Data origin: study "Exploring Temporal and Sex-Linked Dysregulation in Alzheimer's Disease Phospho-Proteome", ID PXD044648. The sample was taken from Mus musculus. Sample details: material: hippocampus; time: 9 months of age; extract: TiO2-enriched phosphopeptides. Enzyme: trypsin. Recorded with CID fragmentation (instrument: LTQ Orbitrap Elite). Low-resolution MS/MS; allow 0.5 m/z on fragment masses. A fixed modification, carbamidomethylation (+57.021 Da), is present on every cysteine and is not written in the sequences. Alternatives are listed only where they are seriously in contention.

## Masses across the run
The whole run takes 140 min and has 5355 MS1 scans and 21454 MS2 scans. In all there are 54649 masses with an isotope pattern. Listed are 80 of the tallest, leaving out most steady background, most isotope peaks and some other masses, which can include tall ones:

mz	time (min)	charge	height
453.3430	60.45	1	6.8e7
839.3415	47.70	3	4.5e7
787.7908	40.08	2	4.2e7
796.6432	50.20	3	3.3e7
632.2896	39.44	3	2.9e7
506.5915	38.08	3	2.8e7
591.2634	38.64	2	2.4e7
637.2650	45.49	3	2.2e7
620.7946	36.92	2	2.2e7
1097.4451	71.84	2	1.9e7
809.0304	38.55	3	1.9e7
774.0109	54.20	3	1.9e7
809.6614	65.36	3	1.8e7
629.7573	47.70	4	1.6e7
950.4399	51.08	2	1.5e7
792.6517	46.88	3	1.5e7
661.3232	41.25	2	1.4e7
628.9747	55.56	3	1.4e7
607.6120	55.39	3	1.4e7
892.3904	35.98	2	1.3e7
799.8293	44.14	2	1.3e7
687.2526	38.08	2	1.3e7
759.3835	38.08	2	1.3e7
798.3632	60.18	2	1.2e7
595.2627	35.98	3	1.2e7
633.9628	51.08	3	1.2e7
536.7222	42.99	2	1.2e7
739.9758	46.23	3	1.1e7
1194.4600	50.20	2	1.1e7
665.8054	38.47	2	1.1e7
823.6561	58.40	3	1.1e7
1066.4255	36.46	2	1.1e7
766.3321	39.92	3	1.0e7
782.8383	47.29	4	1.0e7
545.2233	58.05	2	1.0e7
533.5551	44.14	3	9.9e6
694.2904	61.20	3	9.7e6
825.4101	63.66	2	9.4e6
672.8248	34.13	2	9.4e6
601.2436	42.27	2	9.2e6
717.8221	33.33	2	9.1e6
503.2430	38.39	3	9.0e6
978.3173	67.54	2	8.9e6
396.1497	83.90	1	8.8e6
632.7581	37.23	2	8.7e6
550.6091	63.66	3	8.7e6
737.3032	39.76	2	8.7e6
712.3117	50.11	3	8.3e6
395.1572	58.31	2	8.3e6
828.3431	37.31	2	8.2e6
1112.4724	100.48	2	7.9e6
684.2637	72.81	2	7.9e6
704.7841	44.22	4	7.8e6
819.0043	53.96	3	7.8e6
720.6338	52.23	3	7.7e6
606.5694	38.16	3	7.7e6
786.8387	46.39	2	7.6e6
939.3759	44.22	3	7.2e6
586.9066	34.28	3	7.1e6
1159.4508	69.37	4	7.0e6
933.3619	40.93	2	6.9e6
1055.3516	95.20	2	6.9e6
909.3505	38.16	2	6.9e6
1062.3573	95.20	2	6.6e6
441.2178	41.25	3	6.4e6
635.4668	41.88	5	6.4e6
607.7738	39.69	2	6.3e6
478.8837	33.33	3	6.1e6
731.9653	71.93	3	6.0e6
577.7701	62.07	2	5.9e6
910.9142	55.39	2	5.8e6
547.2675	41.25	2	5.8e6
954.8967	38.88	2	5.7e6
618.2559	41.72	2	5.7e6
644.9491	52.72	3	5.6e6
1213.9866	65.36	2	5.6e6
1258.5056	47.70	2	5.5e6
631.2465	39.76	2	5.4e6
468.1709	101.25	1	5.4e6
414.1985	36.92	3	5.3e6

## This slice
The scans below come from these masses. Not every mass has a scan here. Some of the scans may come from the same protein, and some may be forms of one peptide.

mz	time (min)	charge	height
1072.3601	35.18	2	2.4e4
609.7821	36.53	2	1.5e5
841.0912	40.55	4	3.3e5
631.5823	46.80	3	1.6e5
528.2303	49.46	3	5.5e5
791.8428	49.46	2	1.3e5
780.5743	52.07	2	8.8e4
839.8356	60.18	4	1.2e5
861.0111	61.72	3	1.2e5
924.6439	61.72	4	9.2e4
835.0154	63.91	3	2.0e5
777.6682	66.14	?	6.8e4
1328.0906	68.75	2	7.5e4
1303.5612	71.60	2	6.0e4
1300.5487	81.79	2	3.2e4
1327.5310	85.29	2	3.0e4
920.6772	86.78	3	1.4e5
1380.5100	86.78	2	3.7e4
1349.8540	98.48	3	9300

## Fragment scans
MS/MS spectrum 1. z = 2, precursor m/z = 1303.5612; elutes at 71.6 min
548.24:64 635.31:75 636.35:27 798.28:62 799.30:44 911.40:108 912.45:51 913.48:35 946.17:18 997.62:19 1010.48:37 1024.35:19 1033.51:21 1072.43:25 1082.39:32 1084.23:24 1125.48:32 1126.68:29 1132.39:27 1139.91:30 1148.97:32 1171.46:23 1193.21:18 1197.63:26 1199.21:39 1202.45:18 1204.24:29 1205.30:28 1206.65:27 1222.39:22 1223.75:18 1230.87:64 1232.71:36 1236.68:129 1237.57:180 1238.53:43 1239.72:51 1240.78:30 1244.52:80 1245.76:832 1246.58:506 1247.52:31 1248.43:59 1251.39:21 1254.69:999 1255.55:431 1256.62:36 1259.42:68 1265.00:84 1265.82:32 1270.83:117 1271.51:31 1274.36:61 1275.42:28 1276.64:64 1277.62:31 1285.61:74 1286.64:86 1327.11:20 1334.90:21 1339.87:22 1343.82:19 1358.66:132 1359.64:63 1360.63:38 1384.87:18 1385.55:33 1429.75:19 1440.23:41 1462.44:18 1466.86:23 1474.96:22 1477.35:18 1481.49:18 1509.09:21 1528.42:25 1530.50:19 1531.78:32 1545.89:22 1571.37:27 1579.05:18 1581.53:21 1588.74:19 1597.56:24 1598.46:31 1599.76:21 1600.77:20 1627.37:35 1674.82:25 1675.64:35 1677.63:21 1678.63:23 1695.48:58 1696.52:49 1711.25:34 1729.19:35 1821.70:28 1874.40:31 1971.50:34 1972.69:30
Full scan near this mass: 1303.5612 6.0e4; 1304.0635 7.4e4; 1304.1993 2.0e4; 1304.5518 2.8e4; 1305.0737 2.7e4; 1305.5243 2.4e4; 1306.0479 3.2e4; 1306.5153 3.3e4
Fragment matches: [(548.24, "y4"), (635.31, "y5"), (636.35, "y5 M+1"), (798.28, "y6"), (911.40, "y7"), (912.45, "y7 M+1"), (1010.48, "y8"), (1237.57, "y22-H2O^2"), (1244.52, "y10"), (1248.43, "b12"), (1254.69, "p-H3PO4^2"), (1358.66, "y11"), (1359.64, "y11 M+1"), (1597.56, "b16-H3PO4"), (1674.82, "y15"), (1677.63, "b16-H2O")]
Putative IDs:
* NVTESSS[+79.9663]FSGGDNPHVLYSPEFR, 50%
* NVTES[+79.9663]SSFSGGDNPHVLYSPEFR, 20%
* NVTESS[+79.9663]SFSGGDNPHVLYSPEFR, 20%
* NVT[+79.9663]ESSSFSGGDNPHVLYSPEFR, 5%
Same sequence; the site is what is uncertain.

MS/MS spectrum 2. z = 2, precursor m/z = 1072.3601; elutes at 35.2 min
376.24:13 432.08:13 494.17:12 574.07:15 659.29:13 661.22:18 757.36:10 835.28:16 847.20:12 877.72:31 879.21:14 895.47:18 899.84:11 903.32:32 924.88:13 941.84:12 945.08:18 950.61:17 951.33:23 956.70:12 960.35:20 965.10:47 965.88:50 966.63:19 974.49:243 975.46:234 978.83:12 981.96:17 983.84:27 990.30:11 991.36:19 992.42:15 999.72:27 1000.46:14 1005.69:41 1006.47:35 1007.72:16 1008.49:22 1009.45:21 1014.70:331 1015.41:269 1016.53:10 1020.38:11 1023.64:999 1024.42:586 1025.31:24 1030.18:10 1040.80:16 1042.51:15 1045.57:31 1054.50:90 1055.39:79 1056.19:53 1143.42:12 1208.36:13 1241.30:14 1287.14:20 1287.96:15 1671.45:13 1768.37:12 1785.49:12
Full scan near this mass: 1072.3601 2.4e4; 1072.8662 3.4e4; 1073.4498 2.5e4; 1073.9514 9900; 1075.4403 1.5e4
Fragment matches: [(903.32, "b7"), (951.33, "y7-NH3"), (1023.64, "p-H3PO4^2"), (1143.42, "y10-H3PO4")]
Putative IDs:
* RCDVQEDSEGS[+79.9663]ET[+79.9663]DDNK, 80%
* RCDVQEDS[+79.9663]EGS[+79.9663]ETDDNK, 10%
* RCDVQEDS[+79.9663]EGSET[+79.9663]DDNK, 10%
Same sequence; the site is what is uncertain.

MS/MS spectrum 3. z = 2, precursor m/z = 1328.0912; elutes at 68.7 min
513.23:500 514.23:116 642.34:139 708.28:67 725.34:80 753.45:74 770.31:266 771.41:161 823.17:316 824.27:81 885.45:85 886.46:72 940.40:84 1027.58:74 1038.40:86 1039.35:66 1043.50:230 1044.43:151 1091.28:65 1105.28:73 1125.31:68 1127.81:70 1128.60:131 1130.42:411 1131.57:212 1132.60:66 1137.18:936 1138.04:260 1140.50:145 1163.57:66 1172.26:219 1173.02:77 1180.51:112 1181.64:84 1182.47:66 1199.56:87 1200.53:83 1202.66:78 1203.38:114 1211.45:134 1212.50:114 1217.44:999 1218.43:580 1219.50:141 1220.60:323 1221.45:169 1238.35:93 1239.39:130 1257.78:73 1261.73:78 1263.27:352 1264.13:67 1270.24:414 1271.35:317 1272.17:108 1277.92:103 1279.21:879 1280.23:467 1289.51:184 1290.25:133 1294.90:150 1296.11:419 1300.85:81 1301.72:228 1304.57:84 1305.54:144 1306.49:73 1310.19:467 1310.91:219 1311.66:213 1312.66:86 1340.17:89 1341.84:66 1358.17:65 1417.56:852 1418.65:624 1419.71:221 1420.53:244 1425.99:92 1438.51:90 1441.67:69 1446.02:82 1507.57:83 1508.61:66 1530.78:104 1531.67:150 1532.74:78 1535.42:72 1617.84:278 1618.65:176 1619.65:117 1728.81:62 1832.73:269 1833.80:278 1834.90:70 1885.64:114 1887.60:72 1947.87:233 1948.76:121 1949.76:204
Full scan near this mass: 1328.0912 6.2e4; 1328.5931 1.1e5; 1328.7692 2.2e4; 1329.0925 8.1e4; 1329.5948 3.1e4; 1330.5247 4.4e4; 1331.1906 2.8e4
Fragment matches: [(513.23, "y4"), (514.23, "y4 M+1"), (642.34, "y5"), (708.28, "b6"), (725.34, "b7-H3PO4"), (770.31, "y6"), (771.41, "y6 M+1"), (823.17, "b7"), (824.27, "b7 M+1"), (885.45, "y7"), (940.40, "b9-H3PO4"), (1038.40, "b9"), (1039.35, "b9 M+1"), (1043.50, "y9"), (1044.43, "y9 M+1"), (1125.31, "b10"), (1130.42, "y10"), (1131.57, "y10 M+1"), (1137.18, "y21^2"), (1140.50, "b11-H3PO4"), (1199.56, "y11-H2O"), (1200.53, "y11-H2O M+1"), (1217.44, "y11"), (1218.43, "y11 M+1"), (1220.60, "y22^2"), (1238.35, "b11"), (1279.21, "p-H3PO4^2"), (1417.56, "y13"), (1418.65, "y13 M+1"), (1420.53, "b13-H2O"), (1438.51, "b13"), (1507.57, "b14-H2O"), (1530.78, "y14"), (1617.84, "y15"), (1618.65, "y15 M+1"), (1728.81, "y16-NH3"), (1832.73, "y17"), (1833.80, "y17 M+1"), (1885.64, "b18"), (1947.87, "y18"), (1948.76, "y18 M+1")]
Putative IDs:
* TNS[+79.9663]PDLDSQSLSLSSGTDQEPLQR, 75%
* T[+79.9663]NSPDLDSQSLSLSSGTDQEPLQR, 25%
Same sequence; the site is what is uncertain.

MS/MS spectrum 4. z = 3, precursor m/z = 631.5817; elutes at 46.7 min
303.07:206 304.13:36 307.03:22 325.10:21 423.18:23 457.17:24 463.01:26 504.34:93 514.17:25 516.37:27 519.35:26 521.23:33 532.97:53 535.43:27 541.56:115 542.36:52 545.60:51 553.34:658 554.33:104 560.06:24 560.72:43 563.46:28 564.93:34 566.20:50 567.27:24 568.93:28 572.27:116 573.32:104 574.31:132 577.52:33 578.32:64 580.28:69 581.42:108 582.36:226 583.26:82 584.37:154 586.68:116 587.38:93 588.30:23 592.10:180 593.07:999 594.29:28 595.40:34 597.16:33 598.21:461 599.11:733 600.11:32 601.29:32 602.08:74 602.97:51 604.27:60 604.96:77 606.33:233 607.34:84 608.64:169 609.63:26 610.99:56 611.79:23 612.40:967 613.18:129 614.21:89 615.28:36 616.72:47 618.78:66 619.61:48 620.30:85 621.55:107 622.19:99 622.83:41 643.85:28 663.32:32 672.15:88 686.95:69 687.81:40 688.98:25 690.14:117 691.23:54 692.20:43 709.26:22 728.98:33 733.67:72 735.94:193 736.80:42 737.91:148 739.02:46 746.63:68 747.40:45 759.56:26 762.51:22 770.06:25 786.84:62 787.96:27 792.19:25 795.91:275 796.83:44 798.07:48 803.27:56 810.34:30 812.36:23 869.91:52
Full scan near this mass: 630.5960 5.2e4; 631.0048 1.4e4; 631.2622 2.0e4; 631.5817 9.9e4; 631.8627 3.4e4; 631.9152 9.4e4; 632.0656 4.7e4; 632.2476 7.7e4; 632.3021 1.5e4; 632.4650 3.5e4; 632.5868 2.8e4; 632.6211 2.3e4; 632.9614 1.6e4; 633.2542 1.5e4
Fragment matches: [(303.07, "y2"), (325.10, "b4-H3PO4"), (423.18, "b4"), (553.34, "y9^2"), (572.27, "y5"), (599.11, "p-H3PO4^3"), (612.40, "b11-H3PO4^2"), (690.14, "b7-H3PO4"), (691.23, "b7-H3PO4 M+1"), (735.94, "y12^2"), (795.91, "b14^2")]
Putative IDs:
* GPTS[+79.9663]PST[+79.9663]PRIS[+79.9663]PGDQR, 80%
* GPT[+79.9663]SPST[+79.9663]PRIS[+79.9663]PGDQR, 10%
Same sequence; the site is what is uncertain.

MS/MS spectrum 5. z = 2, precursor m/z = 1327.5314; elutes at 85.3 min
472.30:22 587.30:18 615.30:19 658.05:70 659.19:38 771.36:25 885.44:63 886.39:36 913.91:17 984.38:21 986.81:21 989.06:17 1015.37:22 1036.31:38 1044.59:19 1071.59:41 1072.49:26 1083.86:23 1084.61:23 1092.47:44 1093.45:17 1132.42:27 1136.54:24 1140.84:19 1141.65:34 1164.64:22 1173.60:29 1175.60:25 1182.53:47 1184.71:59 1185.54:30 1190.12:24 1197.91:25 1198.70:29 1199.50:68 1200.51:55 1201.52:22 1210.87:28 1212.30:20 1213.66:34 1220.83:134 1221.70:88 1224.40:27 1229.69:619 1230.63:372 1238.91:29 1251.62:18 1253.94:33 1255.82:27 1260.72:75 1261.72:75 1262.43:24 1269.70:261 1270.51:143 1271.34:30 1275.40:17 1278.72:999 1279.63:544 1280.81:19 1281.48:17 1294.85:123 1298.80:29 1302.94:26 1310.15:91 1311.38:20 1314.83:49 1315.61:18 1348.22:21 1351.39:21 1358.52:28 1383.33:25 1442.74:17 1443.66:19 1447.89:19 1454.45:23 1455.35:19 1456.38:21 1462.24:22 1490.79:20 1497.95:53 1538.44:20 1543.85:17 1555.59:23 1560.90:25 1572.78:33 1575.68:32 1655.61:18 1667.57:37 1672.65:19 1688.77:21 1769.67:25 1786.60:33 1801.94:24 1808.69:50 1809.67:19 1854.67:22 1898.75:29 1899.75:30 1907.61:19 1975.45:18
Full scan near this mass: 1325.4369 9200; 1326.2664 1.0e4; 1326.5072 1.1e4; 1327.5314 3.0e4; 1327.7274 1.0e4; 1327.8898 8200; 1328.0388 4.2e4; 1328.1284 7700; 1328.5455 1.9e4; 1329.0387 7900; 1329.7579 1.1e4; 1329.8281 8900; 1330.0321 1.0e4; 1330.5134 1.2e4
Fragment matches: [(472.30, "y4"), (587.30, "y5"), (771.36, "y7"), (885.44, "y8"), (886.39, "y8 M+1"), (984.38, "b9-H3PO4"), (1071.59, "y9"), (1072.49, "y9 M+1"), (1182.53, "y10-NH3"), (1199.50, "y10"), (1200.51, "y10 M+1"), (1278.72, "p-H3PO4^2"), (1572.78, "y13"), (1769.67, "b14"), (1854.67, "y15"), (1898.75, "b16-H3PO4"), (1899.75, "b16-H3PO4 M+1")]
Putative IDs:
* TSALLFS[+79.9663]S[+79.9663]DEEDQWNIADSHTK, 95%

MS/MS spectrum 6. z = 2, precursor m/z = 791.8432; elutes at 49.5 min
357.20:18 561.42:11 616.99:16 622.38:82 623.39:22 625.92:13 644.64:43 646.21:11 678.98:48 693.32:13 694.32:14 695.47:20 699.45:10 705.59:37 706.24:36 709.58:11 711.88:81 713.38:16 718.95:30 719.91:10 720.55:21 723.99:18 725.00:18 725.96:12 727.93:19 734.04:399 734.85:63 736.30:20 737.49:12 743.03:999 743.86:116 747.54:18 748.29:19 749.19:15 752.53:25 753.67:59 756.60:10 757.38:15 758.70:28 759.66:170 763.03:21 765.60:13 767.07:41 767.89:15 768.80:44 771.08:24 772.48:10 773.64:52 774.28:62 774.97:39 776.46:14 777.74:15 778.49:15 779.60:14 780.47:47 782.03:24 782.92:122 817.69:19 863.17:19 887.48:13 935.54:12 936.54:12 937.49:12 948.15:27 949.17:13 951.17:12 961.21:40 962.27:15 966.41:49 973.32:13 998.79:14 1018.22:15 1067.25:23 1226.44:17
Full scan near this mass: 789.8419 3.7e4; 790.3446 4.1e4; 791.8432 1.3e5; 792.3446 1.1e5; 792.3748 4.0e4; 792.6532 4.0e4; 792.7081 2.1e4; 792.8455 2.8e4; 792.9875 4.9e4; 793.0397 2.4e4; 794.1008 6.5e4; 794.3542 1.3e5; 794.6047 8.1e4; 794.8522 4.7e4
Fragment matches: [(622.38, "y5"), (623.39, "y5 M+1"), (720.55, "y6-NH3"), (743.03, "p-H3PO4^2"), (748.29, "b7-H3PO4"), (782.92, "p-H2O^2"), (961.21, "b8"), (962.27, "b8 M+1")]
Putative IDs:
* SFES[+79.9663]DAEDHKPLK, 90%
* S[+79.9663]FESDAEDHKPLK, 5%
Same sequence; the site is what is uncertain.

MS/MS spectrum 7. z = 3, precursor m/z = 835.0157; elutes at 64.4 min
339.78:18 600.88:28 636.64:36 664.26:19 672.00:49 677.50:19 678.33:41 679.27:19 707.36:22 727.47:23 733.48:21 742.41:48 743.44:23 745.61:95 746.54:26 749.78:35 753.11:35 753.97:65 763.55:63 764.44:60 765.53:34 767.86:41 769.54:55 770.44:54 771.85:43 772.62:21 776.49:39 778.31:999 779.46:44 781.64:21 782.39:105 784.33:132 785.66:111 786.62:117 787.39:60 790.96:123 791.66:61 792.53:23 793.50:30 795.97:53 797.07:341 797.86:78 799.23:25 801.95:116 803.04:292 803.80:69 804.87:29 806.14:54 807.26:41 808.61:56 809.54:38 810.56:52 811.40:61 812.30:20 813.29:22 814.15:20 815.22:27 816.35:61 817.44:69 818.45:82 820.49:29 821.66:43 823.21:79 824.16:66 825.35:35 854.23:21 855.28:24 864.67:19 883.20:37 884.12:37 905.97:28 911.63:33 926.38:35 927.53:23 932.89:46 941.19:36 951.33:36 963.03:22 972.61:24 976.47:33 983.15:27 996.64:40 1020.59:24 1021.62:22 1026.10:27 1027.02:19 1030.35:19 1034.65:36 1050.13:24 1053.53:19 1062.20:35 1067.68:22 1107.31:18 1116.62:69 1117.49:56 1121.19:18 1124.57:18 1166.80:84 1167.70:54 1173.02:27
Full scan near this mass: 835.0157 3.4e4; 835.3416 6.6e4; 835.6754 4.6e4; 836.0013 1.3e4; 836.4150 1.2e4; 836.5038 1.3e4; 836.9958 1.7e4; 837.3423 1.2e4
Fragment matches: no assignments
Putative IDs: unknown

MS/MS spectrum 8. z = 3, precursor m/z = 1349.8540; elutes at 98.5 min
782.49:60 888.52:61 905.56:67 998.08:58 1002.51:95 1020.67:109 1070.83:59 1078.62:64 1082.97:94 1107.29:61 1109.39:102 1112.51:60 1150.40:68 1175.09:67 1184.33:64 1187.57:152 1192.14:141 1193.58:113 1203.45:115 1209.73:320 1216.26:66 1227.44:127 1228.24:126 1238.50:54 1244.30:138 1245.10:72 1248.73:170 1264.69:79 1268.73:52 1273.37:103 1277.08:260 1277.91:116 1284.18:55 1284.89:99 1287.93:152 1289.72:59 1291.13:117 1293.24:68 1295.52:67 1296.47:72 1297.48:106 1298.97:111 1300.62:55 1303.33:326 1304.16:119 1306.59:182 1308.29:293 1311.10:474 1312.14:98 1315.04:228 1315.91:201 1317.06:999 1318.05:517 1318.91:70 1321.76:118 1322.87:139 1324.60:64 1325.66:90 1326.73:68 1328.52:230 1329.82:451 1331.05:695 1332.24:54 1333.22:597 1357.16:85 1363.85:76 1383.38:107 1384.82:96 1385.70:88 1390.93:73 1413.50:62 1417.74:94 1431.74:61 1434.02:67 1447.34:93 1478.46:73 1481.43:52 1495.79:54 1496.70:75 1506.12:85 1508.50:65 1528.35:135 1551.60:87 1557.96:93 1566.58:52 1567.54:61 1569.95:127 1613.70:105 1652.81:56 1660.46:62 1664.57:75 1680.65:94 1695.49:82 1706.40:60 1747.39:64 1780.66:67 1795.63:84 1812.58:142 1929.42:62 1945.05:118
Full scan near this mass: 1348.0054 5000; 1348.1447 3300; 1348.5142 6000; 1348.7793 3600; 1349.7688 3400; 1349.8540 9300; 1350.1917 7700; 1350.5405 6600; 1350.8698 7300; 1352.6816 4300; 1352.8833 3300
Fragment matches: no assignments
Putative IDs: not identified

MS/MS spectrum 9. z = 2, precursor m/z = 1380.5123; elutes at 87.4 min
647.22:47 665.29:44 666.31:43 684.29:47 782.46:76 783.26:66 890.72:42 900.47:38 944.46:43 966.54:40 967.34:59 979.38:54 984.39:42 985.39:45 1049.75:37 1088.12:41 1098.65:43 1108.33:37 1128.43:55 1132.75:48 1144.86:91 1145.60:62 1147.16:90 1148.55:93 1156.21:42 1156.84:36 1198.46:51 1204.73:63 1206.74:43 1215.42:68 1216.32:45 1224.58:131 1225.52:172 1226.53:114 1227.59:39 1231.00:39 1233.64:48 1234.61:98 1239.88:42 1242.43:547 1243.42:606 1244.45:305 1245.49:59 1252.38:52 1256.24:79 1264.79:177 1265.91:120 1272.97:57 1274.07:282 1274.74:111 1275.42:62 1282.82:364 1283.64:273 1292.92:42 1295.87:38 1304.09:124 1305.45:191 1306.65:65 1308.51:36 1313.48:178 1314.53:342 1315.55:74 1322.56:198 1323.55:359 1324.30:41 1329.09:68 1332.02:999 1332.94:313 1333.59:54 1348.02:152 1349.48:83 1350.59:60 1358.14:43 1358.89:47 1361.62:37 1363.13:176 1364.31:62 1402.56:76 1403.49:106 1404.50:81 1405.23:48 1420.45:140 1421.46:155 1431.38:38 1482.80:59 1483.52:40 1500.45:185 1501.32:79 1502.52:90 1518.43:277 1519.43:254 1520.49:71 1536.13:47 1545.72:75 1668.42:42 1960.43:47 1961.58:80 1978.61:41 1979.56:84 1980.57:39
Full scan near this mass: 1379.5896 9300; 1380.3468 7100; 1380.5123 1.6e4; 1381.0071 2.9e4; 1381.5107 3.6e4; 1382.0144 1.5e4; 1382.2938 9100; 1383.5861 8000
Fragment matches: [(684.29, "b6"), (782.46, "y7"), (967.34, "b9-NH3"), (984.39, "b9"), (1128.43, "y10-NH3"), (1145.60, "y10"), (1215.42, "y12-H3PO4"), (1216.32, "y12-H3PO4 M+1"), (1224.58, "y11-H2O"), (1225.52, "y11-NH3"), (1226.53, "y11-NH3 M+1"), (1242.43, "y11"), (1272.97, "b23-H3PO4^2"), (1313.48, "y12"), (1332.02, "p-H3PO4^2"), (1349.48, "b12-H3PO4"), (1350.59, "b12-H3PO4 M+1"), (1420.45, "b13-H3PO4"), (1421.46, "b13-H3PO4 M+1"), (1500.45, "b13-H2O"), (1518.43, "b13"), (1519.43, "b13 M+1"), (1961.58, "b17-NH3")]
Putative IDs:
* EKEPAEGNES[+79.9663]S[+79.9663]EAPS[+79.9663]PVNAMNSFV, 85%

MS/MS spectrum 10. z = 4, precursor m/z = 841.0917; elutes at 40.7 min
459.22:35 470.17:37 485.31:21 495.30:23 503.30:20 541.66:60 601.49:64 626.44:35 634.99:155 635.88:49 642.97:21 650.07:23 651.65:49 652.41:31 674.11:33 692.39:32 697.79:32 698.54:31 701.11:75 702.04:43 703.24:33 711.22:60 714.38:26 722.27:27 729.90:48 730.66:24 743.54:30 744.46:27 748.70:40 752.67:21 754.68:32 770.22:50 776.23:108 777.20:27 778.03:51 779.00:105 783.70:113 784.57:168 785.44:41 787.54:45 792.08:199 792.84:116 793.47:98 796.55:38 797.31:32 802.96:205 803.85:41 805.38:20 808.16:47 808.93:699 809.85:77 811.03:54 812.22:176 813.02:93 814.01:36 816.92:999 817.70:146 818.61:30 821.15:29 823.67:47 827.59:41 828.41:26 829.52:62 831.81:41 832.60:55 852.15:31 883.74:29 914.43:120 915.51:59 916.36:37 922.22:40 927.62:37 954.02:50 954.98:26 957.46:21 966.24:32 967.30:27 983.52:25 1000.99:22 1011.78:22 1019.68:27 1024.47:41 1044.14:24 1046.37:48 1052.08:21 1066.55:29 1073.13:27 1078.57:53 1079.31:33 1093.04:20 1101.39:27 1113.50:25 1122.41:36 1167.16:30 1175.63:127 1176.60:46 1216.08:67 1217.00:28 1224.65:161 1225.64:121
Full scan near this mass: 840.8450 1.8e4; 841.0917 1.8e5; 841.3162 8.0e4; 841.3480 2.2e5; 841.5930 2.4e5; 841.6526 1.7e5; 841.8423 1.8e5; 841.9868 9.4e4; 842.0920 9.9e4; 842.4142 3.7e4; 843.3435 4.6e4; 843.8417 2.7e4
Fragment matches: [(503.30, "b5"), (714.38, "b7"), (784.57, "y20^3"), (792.08, "b16-H3PO4^2"), (816.92, "p-H3PO4^4"), (914.43, "b9"), (915.51, "b9 M+1"), (957.46, "y7"), (1101.39, "y9"), (1175.63, "y21-H3PO4^2"), (1224.65, "y21^2")]
Putative IDs:
* KAESSPNAEPSDEGNS[+79.9663]REHSAGSCTNFQCK, 40%
* KAESSPNAEPS[+79.9663]DEGNSREHSAGSCTNFQCK, 35%
* KAESSPNAEPSDEGNSREHS[+79.9663]AGSCTNFQCK, 20%
Same sequence; the site is what is uncertain.

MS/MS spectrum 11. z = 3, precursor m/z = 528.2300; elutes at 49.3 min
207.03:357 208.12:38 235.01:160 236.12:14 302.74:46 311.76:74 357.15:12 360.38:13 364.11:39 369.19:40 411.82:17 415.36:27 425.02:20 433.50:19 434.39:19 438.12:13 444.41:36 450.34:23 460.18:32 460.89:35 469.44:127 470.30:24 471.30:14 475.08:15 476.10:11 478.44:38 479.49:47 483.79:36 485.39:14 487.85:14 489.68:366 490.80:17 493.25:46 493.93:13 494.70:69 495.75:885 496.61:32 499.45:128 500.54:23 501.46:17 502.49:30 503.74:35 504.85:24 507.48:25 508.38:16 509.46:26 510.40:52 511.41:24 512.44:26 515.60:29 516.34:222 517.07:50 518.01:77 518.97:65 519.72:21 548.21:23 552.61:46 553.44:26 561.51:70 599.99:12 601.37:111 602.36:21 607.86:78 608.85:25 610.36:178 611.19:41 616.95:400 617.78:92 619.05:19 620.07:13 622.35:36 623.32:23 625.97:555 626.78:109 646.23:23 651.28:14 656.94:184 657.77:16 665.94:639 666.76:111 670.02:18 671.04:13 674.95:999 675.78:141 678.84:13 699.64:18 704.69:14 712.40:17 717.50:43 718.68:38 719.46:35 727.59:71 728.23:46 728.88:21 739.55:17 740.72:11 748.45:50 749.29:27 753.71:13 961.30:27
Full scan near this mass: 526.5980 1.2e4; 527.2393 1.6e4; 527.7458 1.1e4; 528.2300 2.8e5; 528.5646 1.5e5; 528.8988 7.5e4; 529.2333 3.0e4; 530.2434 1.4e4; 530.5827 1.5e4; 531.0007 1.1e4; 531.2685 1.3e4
Fragment matches: [(207.03, "a2"), (235.01, "b2"), (364.11, "b3"), (469.44, "y8^2"), (495.75, "p-H3PO4^3"), (499.45, "y12^3"), (548.21, "b5-H3PO4"), (601.37, "y10-H2O^2"), (610.36, "y10^2"), (622.35, "y5"), (625.97, "y11-H3PO4^2"), (646.23, "b5"), (665.94, "y11-H2O^2"), (674.95, "y11^2"), (961.30, "b8")]
Putative IDs:
* SFES[+79.9663]DAEDHKPLK, 99%

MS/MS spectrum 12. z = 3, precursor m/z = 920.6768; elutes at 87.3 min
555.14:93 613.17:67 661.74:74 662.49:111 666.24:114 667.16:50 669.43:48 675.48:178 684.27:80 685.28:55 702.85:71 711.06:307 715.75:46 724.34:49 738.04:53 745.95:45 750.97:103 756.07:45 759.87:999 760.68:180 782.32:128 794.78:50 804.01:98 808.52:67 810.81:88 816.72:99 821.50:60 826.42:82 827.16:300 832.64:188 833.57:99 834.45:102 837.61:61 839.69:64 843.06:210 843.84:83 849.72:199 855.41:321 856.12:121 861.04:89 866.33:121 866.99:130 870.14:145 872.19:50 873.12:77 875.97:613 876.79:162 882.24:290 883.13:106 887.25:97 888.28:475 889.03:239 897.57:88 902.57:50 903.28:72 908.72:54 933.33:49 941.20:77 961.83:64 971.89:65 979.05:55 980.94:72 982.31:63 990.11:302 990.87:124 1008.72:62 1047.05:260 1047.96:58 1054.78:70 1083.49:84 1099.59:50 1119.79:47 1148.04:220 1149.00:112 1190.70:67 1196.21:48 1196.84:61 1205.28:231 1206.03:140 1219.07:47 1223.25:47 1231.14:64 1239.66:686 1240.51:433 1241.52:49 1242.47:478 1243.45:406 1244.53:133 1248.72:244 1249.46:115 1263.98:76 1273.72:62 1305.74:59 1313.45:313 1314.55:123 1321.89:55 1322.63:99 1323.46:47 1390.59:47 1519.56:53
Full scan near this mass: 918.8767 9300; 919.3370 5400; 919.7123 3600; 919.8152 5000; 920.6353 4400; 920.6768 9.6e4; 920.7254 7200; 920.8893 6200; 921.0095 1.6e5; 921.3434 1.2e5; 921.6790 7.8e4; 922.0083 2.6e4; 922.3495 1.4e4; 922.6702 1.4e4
Same neutral mass as scan 9, in a different charge state and at about the same time. The peaks in common include that scan's b6, y7, y11 and y12.
Fragment matches: [(555.14, "b5"), (666.24, "b6-H2O"), (675.48, "b12-H3PO4^2"), (684.27, "b6"), (711.06, "b13-H3PO4^2"), (759.87, "b13^2"), (782.32, "y7"), (843.06, "b15-H3PO4^2"), (855.41, "b8"), (888.28, "p-H3PO4^3"), (990.11, "b17^2"), (1047.05, "b18^2"), (1148.04, "b20^2"), (1205.28, "b21^2"), (1239.66, "b22-H2O^2"), (1242.47, "y11"), (1243.45, "y11 M+1"), (1248.72, "b22^2"), (1313.45, "y12"), (1314.55, "y12 M+1"), (1321.89, "b23^2")]
Putative IDs:
* EKEPAEGNES[+79.9663]S[+79.9663]EAPS[+79.9663]PVNAMNSFV, 95%

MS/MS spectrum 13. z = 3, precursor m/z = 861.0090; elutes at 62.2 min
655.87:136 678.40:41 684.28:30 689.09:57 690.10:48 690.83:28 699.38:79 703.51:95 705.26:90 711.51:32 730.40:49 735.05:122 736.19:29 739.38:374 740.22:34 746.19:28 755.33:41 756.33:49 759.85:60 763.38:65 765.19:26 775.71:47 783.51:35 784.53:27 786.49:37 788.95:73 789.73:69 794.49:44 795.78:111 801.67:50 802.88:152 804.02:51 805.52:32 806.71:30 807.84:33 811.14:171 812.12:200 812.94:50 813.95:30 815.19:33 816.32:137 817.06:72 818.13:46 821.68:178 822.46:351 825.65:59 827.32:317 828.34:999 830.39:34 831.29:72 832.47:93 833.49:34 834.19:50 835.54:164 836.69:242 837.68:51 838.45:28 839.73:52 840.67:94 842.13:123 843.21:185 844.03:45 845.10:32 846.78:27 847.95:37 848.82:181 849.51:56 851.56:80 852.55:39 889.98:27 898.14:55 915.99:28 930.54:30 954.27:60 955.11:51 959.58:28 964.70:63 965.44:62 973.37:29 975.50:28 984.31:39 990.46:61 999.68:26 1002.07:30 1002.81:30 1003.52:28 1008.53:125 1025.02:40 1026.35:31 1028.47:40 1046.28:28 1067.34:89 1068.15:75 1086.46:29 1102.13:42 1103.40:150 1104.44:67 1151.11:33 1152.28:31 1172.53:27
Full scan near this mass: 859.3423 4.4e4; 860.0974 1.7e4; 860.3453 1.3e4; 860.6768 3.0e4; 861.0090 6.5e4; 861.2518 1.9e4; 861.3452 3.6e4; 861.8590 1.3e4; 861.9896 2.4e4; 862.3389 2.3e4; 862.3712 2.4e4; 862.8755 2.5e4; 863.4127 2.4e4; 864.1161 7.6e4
Fragment matches: [(655.87, "y11^2"), (705.26, "y6"), (739.38, "y12^2"), (795.78, "y13^2"), (816.32, "y7-H2O"), (828.34, "p-H3PO4^3"), (990.46, "b9"), (1008.53, "y17^2"), (1103.40, "b10"), (1104.44, "b10 M+1")]
Putative IDs:
* QSYGESPQLLS[+79.9663]PT[+79.9663]PTEGDQDDR with an M+1 precursor, 65%
* QSYGESPQLLS[+79.9663]PTPT[+79.9663]EGDQDDR with an M+1 precursor, 10%
Same sequence; the site is what is uncertain.

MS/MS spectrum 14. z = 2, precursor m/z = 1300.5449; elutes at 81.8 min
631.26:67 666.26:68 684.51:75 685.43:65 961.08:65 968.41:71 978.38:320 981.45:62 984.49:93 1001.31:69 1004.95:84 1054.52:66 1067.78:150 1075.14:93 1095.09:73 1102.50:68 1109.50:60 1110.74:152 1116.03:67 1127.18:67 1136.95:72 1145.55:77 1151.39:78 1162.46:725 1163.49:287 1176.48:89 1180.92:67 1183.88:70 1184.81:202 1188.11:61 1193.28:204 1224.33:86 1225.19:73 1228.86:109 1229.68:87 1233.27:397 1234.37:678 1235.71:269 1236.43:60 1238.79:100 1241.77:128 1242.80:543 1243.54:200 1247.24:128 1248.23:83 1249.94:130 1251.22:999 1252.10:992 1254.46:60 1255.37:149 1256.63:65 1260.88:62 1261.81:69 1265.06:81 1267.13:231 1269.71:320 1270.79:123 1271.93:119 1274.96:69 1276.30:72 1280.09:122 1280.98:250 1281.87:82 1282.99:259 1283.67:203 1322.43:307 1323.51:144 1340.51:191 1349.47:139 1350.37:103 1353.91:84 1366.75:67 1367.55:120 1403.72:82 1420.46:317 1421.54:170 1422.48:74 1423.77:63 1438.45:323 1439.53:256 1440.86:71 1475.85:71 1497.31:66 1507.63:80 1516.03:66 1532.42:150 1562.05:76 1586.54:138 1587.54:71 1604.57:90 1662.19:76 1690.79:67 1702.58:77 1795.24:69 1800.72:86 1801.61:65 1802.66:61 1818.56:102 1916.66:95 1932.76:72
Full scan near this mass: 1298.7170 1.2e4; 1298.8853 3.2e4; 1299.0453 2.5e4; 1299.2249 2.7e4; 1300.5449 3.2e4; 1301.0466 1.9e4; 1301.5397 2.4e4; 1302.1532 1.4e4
Fragment matches: [(666.26, "b6-H2O"), (978.38, "y9"), (984.49, "b9"), (1145.55, "y11-NH3"), (1151.39, "b10"), (1162.46, "y11"), (1163.49, "y11 M+1"), (1233.27, "y12"), (1251.22, "p-H3PO4^2"), (1340.51, "b13-H3PO4"), (1349.47, "b12-H2O"), (1367.55, "b12"), (1420.46, "b13-H2O"), (1421.54, "b13-H2O M+1"), (1438.45, "b13"), (1439.53, "b13 M+1"), (1604.57, "b15-H2O"), (1702.58, "b16-NH3"), (1800.72, "b17-H2O"), (1818.56, "b17 or y18-H3PO4"), (1916.66, "y18"), (1932.76, "b18")]
Putative IDs:
* EKEPAEGNES[+79.9663]SEAPSPVNAMNSFV, 85%
* EKEPAEGNESS[+79.9663]EAPSPVNAMNSFV, 10%
Same sequence; the site is what is uncertain.

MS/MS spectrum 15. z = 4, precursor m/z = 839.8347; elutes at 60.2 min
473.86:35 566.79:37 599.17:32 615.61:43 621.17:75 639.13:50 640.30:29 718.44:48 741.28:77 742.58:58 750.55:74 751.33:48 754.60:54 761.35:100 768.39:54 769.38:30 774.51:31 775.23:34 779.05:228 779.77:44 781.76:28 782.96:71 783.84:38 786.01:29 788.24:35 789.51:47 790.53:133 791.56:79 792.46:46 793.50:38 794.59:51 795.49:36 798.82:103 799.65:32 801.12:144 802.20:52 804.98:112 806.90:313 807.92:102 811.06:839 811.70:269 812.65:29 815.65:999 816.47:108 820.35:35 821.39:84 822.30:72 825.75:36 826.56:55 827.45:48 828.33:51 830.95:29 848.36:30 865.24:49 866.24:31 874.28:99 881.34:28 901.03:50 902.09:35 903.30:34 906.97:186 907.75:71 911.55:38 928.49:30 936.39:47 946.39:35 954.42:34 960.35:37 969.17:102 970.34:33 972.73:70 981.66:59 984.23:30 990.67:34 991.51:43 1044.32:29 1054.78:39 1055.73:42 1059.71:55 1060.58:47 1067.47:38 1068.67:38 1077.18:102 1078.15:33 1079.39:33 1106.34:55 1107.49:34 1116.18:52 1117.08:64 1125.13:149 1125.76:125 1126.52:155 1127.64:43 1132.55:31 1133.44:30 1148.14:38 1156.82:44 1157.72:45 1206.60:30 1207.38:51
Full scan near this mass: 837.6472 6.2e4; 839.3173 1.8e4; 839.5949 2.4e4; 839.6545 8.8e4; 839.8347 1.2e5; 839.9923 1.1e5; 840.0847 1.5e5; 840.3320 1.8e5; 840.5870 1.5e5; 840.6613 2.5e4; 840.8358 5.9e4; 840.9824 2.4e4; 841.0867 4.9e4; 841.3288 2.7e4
Fragment matches: [(815.65, "p-H3PO4^4"), (865.24, "b8"), (866.24, "b8 M+1"), (881.34, "y7"), (906.97, "y23^3"), (946.39, "y8-H3PO4"), (969.17, "y25^3"), (1044.32, "y8"), (1077.18, "y19-H3PO4^2 or y18^2"), (1125.76, "y19^2")]
Putative IDs:
* EDAHADPEIQPMKEDDGTFGEYS[+79.9663]DAEDHK, 90%
* EDAHADPEIQPMKEDDGTFGEY[+79.9663]SDAEDHK, 5%
Same sequence; the site is what is uncertain.

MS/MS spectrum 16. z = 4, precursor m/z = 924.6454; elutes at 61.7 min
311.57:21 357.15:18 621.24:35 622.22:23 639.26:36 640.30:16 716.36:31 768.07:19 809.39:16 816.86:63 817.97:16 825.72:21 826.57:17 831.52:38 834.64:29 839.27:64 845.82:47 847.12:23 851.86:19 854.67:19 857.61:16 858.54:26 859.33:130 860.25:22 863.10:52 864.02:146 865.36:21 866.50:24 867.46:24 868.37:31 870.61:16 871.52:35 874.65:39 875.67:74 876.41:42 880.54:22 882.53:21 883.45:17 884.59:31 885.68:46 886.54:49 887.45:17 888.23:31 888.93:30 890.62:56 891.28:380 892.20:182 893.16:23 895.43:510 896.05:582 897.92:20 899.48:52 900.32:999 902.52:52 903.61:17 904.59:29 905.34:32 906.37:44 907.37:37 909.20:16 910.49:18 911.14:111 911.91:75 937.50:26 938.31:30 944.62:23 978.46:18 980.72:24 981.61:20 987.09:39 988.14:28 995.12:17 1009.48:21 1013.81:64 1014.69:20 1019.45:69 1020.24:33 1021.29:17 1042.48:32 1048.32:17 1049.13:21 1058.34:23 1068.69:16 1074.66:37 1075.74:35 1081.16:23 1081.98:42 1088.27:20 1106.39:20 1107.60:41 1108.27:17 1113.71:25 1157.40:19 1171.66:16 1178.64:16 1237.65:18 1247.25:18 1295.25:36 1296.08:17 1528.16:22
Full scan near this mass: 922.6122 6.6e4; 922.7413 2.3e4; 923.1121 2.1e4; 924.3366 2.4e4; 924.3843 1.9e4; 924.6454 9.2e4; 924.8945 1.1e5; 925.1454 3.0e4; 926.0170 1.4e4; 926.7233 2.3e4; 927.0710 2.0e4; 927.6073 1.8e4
Fragment matches: [(639.26, "b6"), (640.30, "b6 M+1"), (864.02, "y22^3"), (865.36, "b8"), (866.50, "y7"), (900.32, "p-H3PO4^4"), (911.14, "b16^2 or b25-H3PO4^3"), (1295.25, "y22^2")]
Putative IDs:
* EDAHADPEIQPMKEDDGTFGEYS[+79.9663]DAEDHKPLK with an M+1 precursor, 60%
* EDAHADPEIQPMKEDDGT[+79.9663]FGEYSDAEDHKPLK with an M+1 precursor, 20%
* EDAHADPEIQPMKEDDGTFGEY[+79.9663]SDAEDHKPLK with an M+1 precursor, 10%
Same sequence; the site is what is uncertain.

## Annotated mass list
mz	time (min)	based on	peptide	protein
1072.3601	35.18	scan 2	RCDVQEDSEGS[+79.9663]ET[+79.9663]DDNK (site uncertain)	Baz1b
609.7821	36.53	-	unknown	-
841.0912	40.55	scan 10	KAESSPNAEPSDEGNS[+79.9663]REHSAGSCTNFQCK (site uncertain)	Sparcl1
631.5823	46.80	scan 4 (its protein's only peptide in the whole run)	GPTS[+79.9663]PST[+79.9663]PRIS[+79.9663]PGDQR (site uncertain)	Npdc1 (rests on one peptide)
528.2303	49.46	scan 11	SFES[+79.9663]DAEDHKPLK	a variant or close relative of Nrcam
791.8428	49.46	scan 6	SFES[+79.9663]DAEDHKPLK (site uncertain)	a variant or close relative of Nrcam
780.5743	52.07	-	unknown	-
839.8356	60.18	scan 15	EDAHADPEIQPMKEDDGTFGEYS[+79.9663]DAEDHK (site uncertain)	Nrcam
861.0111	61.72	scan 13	QSYGESPQLLS[+79.9663]PT[+79.9663]PTEGDQDDR with an M+1 precursor (uncertain)	Ablim2 (or a close relative), if the peptide is right
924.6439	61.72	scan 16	EDAHADPEIQPMKEDDGTFGEYS[+79.9663]DAEDHKPLK with an M+1 precursor (site uncertain)	Nrcam
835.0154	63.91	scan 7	unknown	-
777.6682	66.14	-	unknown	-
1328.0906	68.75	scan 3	TNS[+79.9663]PDLDSQSLSLSSGTDQEPLQR (site uncertain)	Ablim2 (or a close relative)
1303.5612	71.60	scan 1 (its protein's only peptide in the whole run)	NVTESSS[+79.9663]FSGGDNPHVLYSPEFR (site uncertain)	Mag (rests on one peptide)
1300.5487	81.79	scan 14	EKEPAEGNES[+79.9663]SEAPSPVNAMNSFV (site uncertain)	Nrcam
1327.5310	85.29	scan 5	TSALLFS[+79.9663]S[+79.9663]DEEDQWNIADSHTK	Washc2
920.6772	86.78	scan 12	EKEPAEGNES[+79.9663]S[+79.9663]EAPS[+79.9663]PVNAMNSFV	Nrcam
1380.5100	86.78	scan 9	EKEPAEGNES[+79.9663]S[+79.9663]EAPS[+79.9663]PVNAMNSFV	Nrcam
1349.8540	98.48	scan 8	unknown	-

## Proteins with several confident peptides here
- Scans 6, 9, 11, 12, 14, 15 and 16: 4 peptides of Neuronal cell adhesion molecule (Nrcam, Q810U4) or of its close relatives.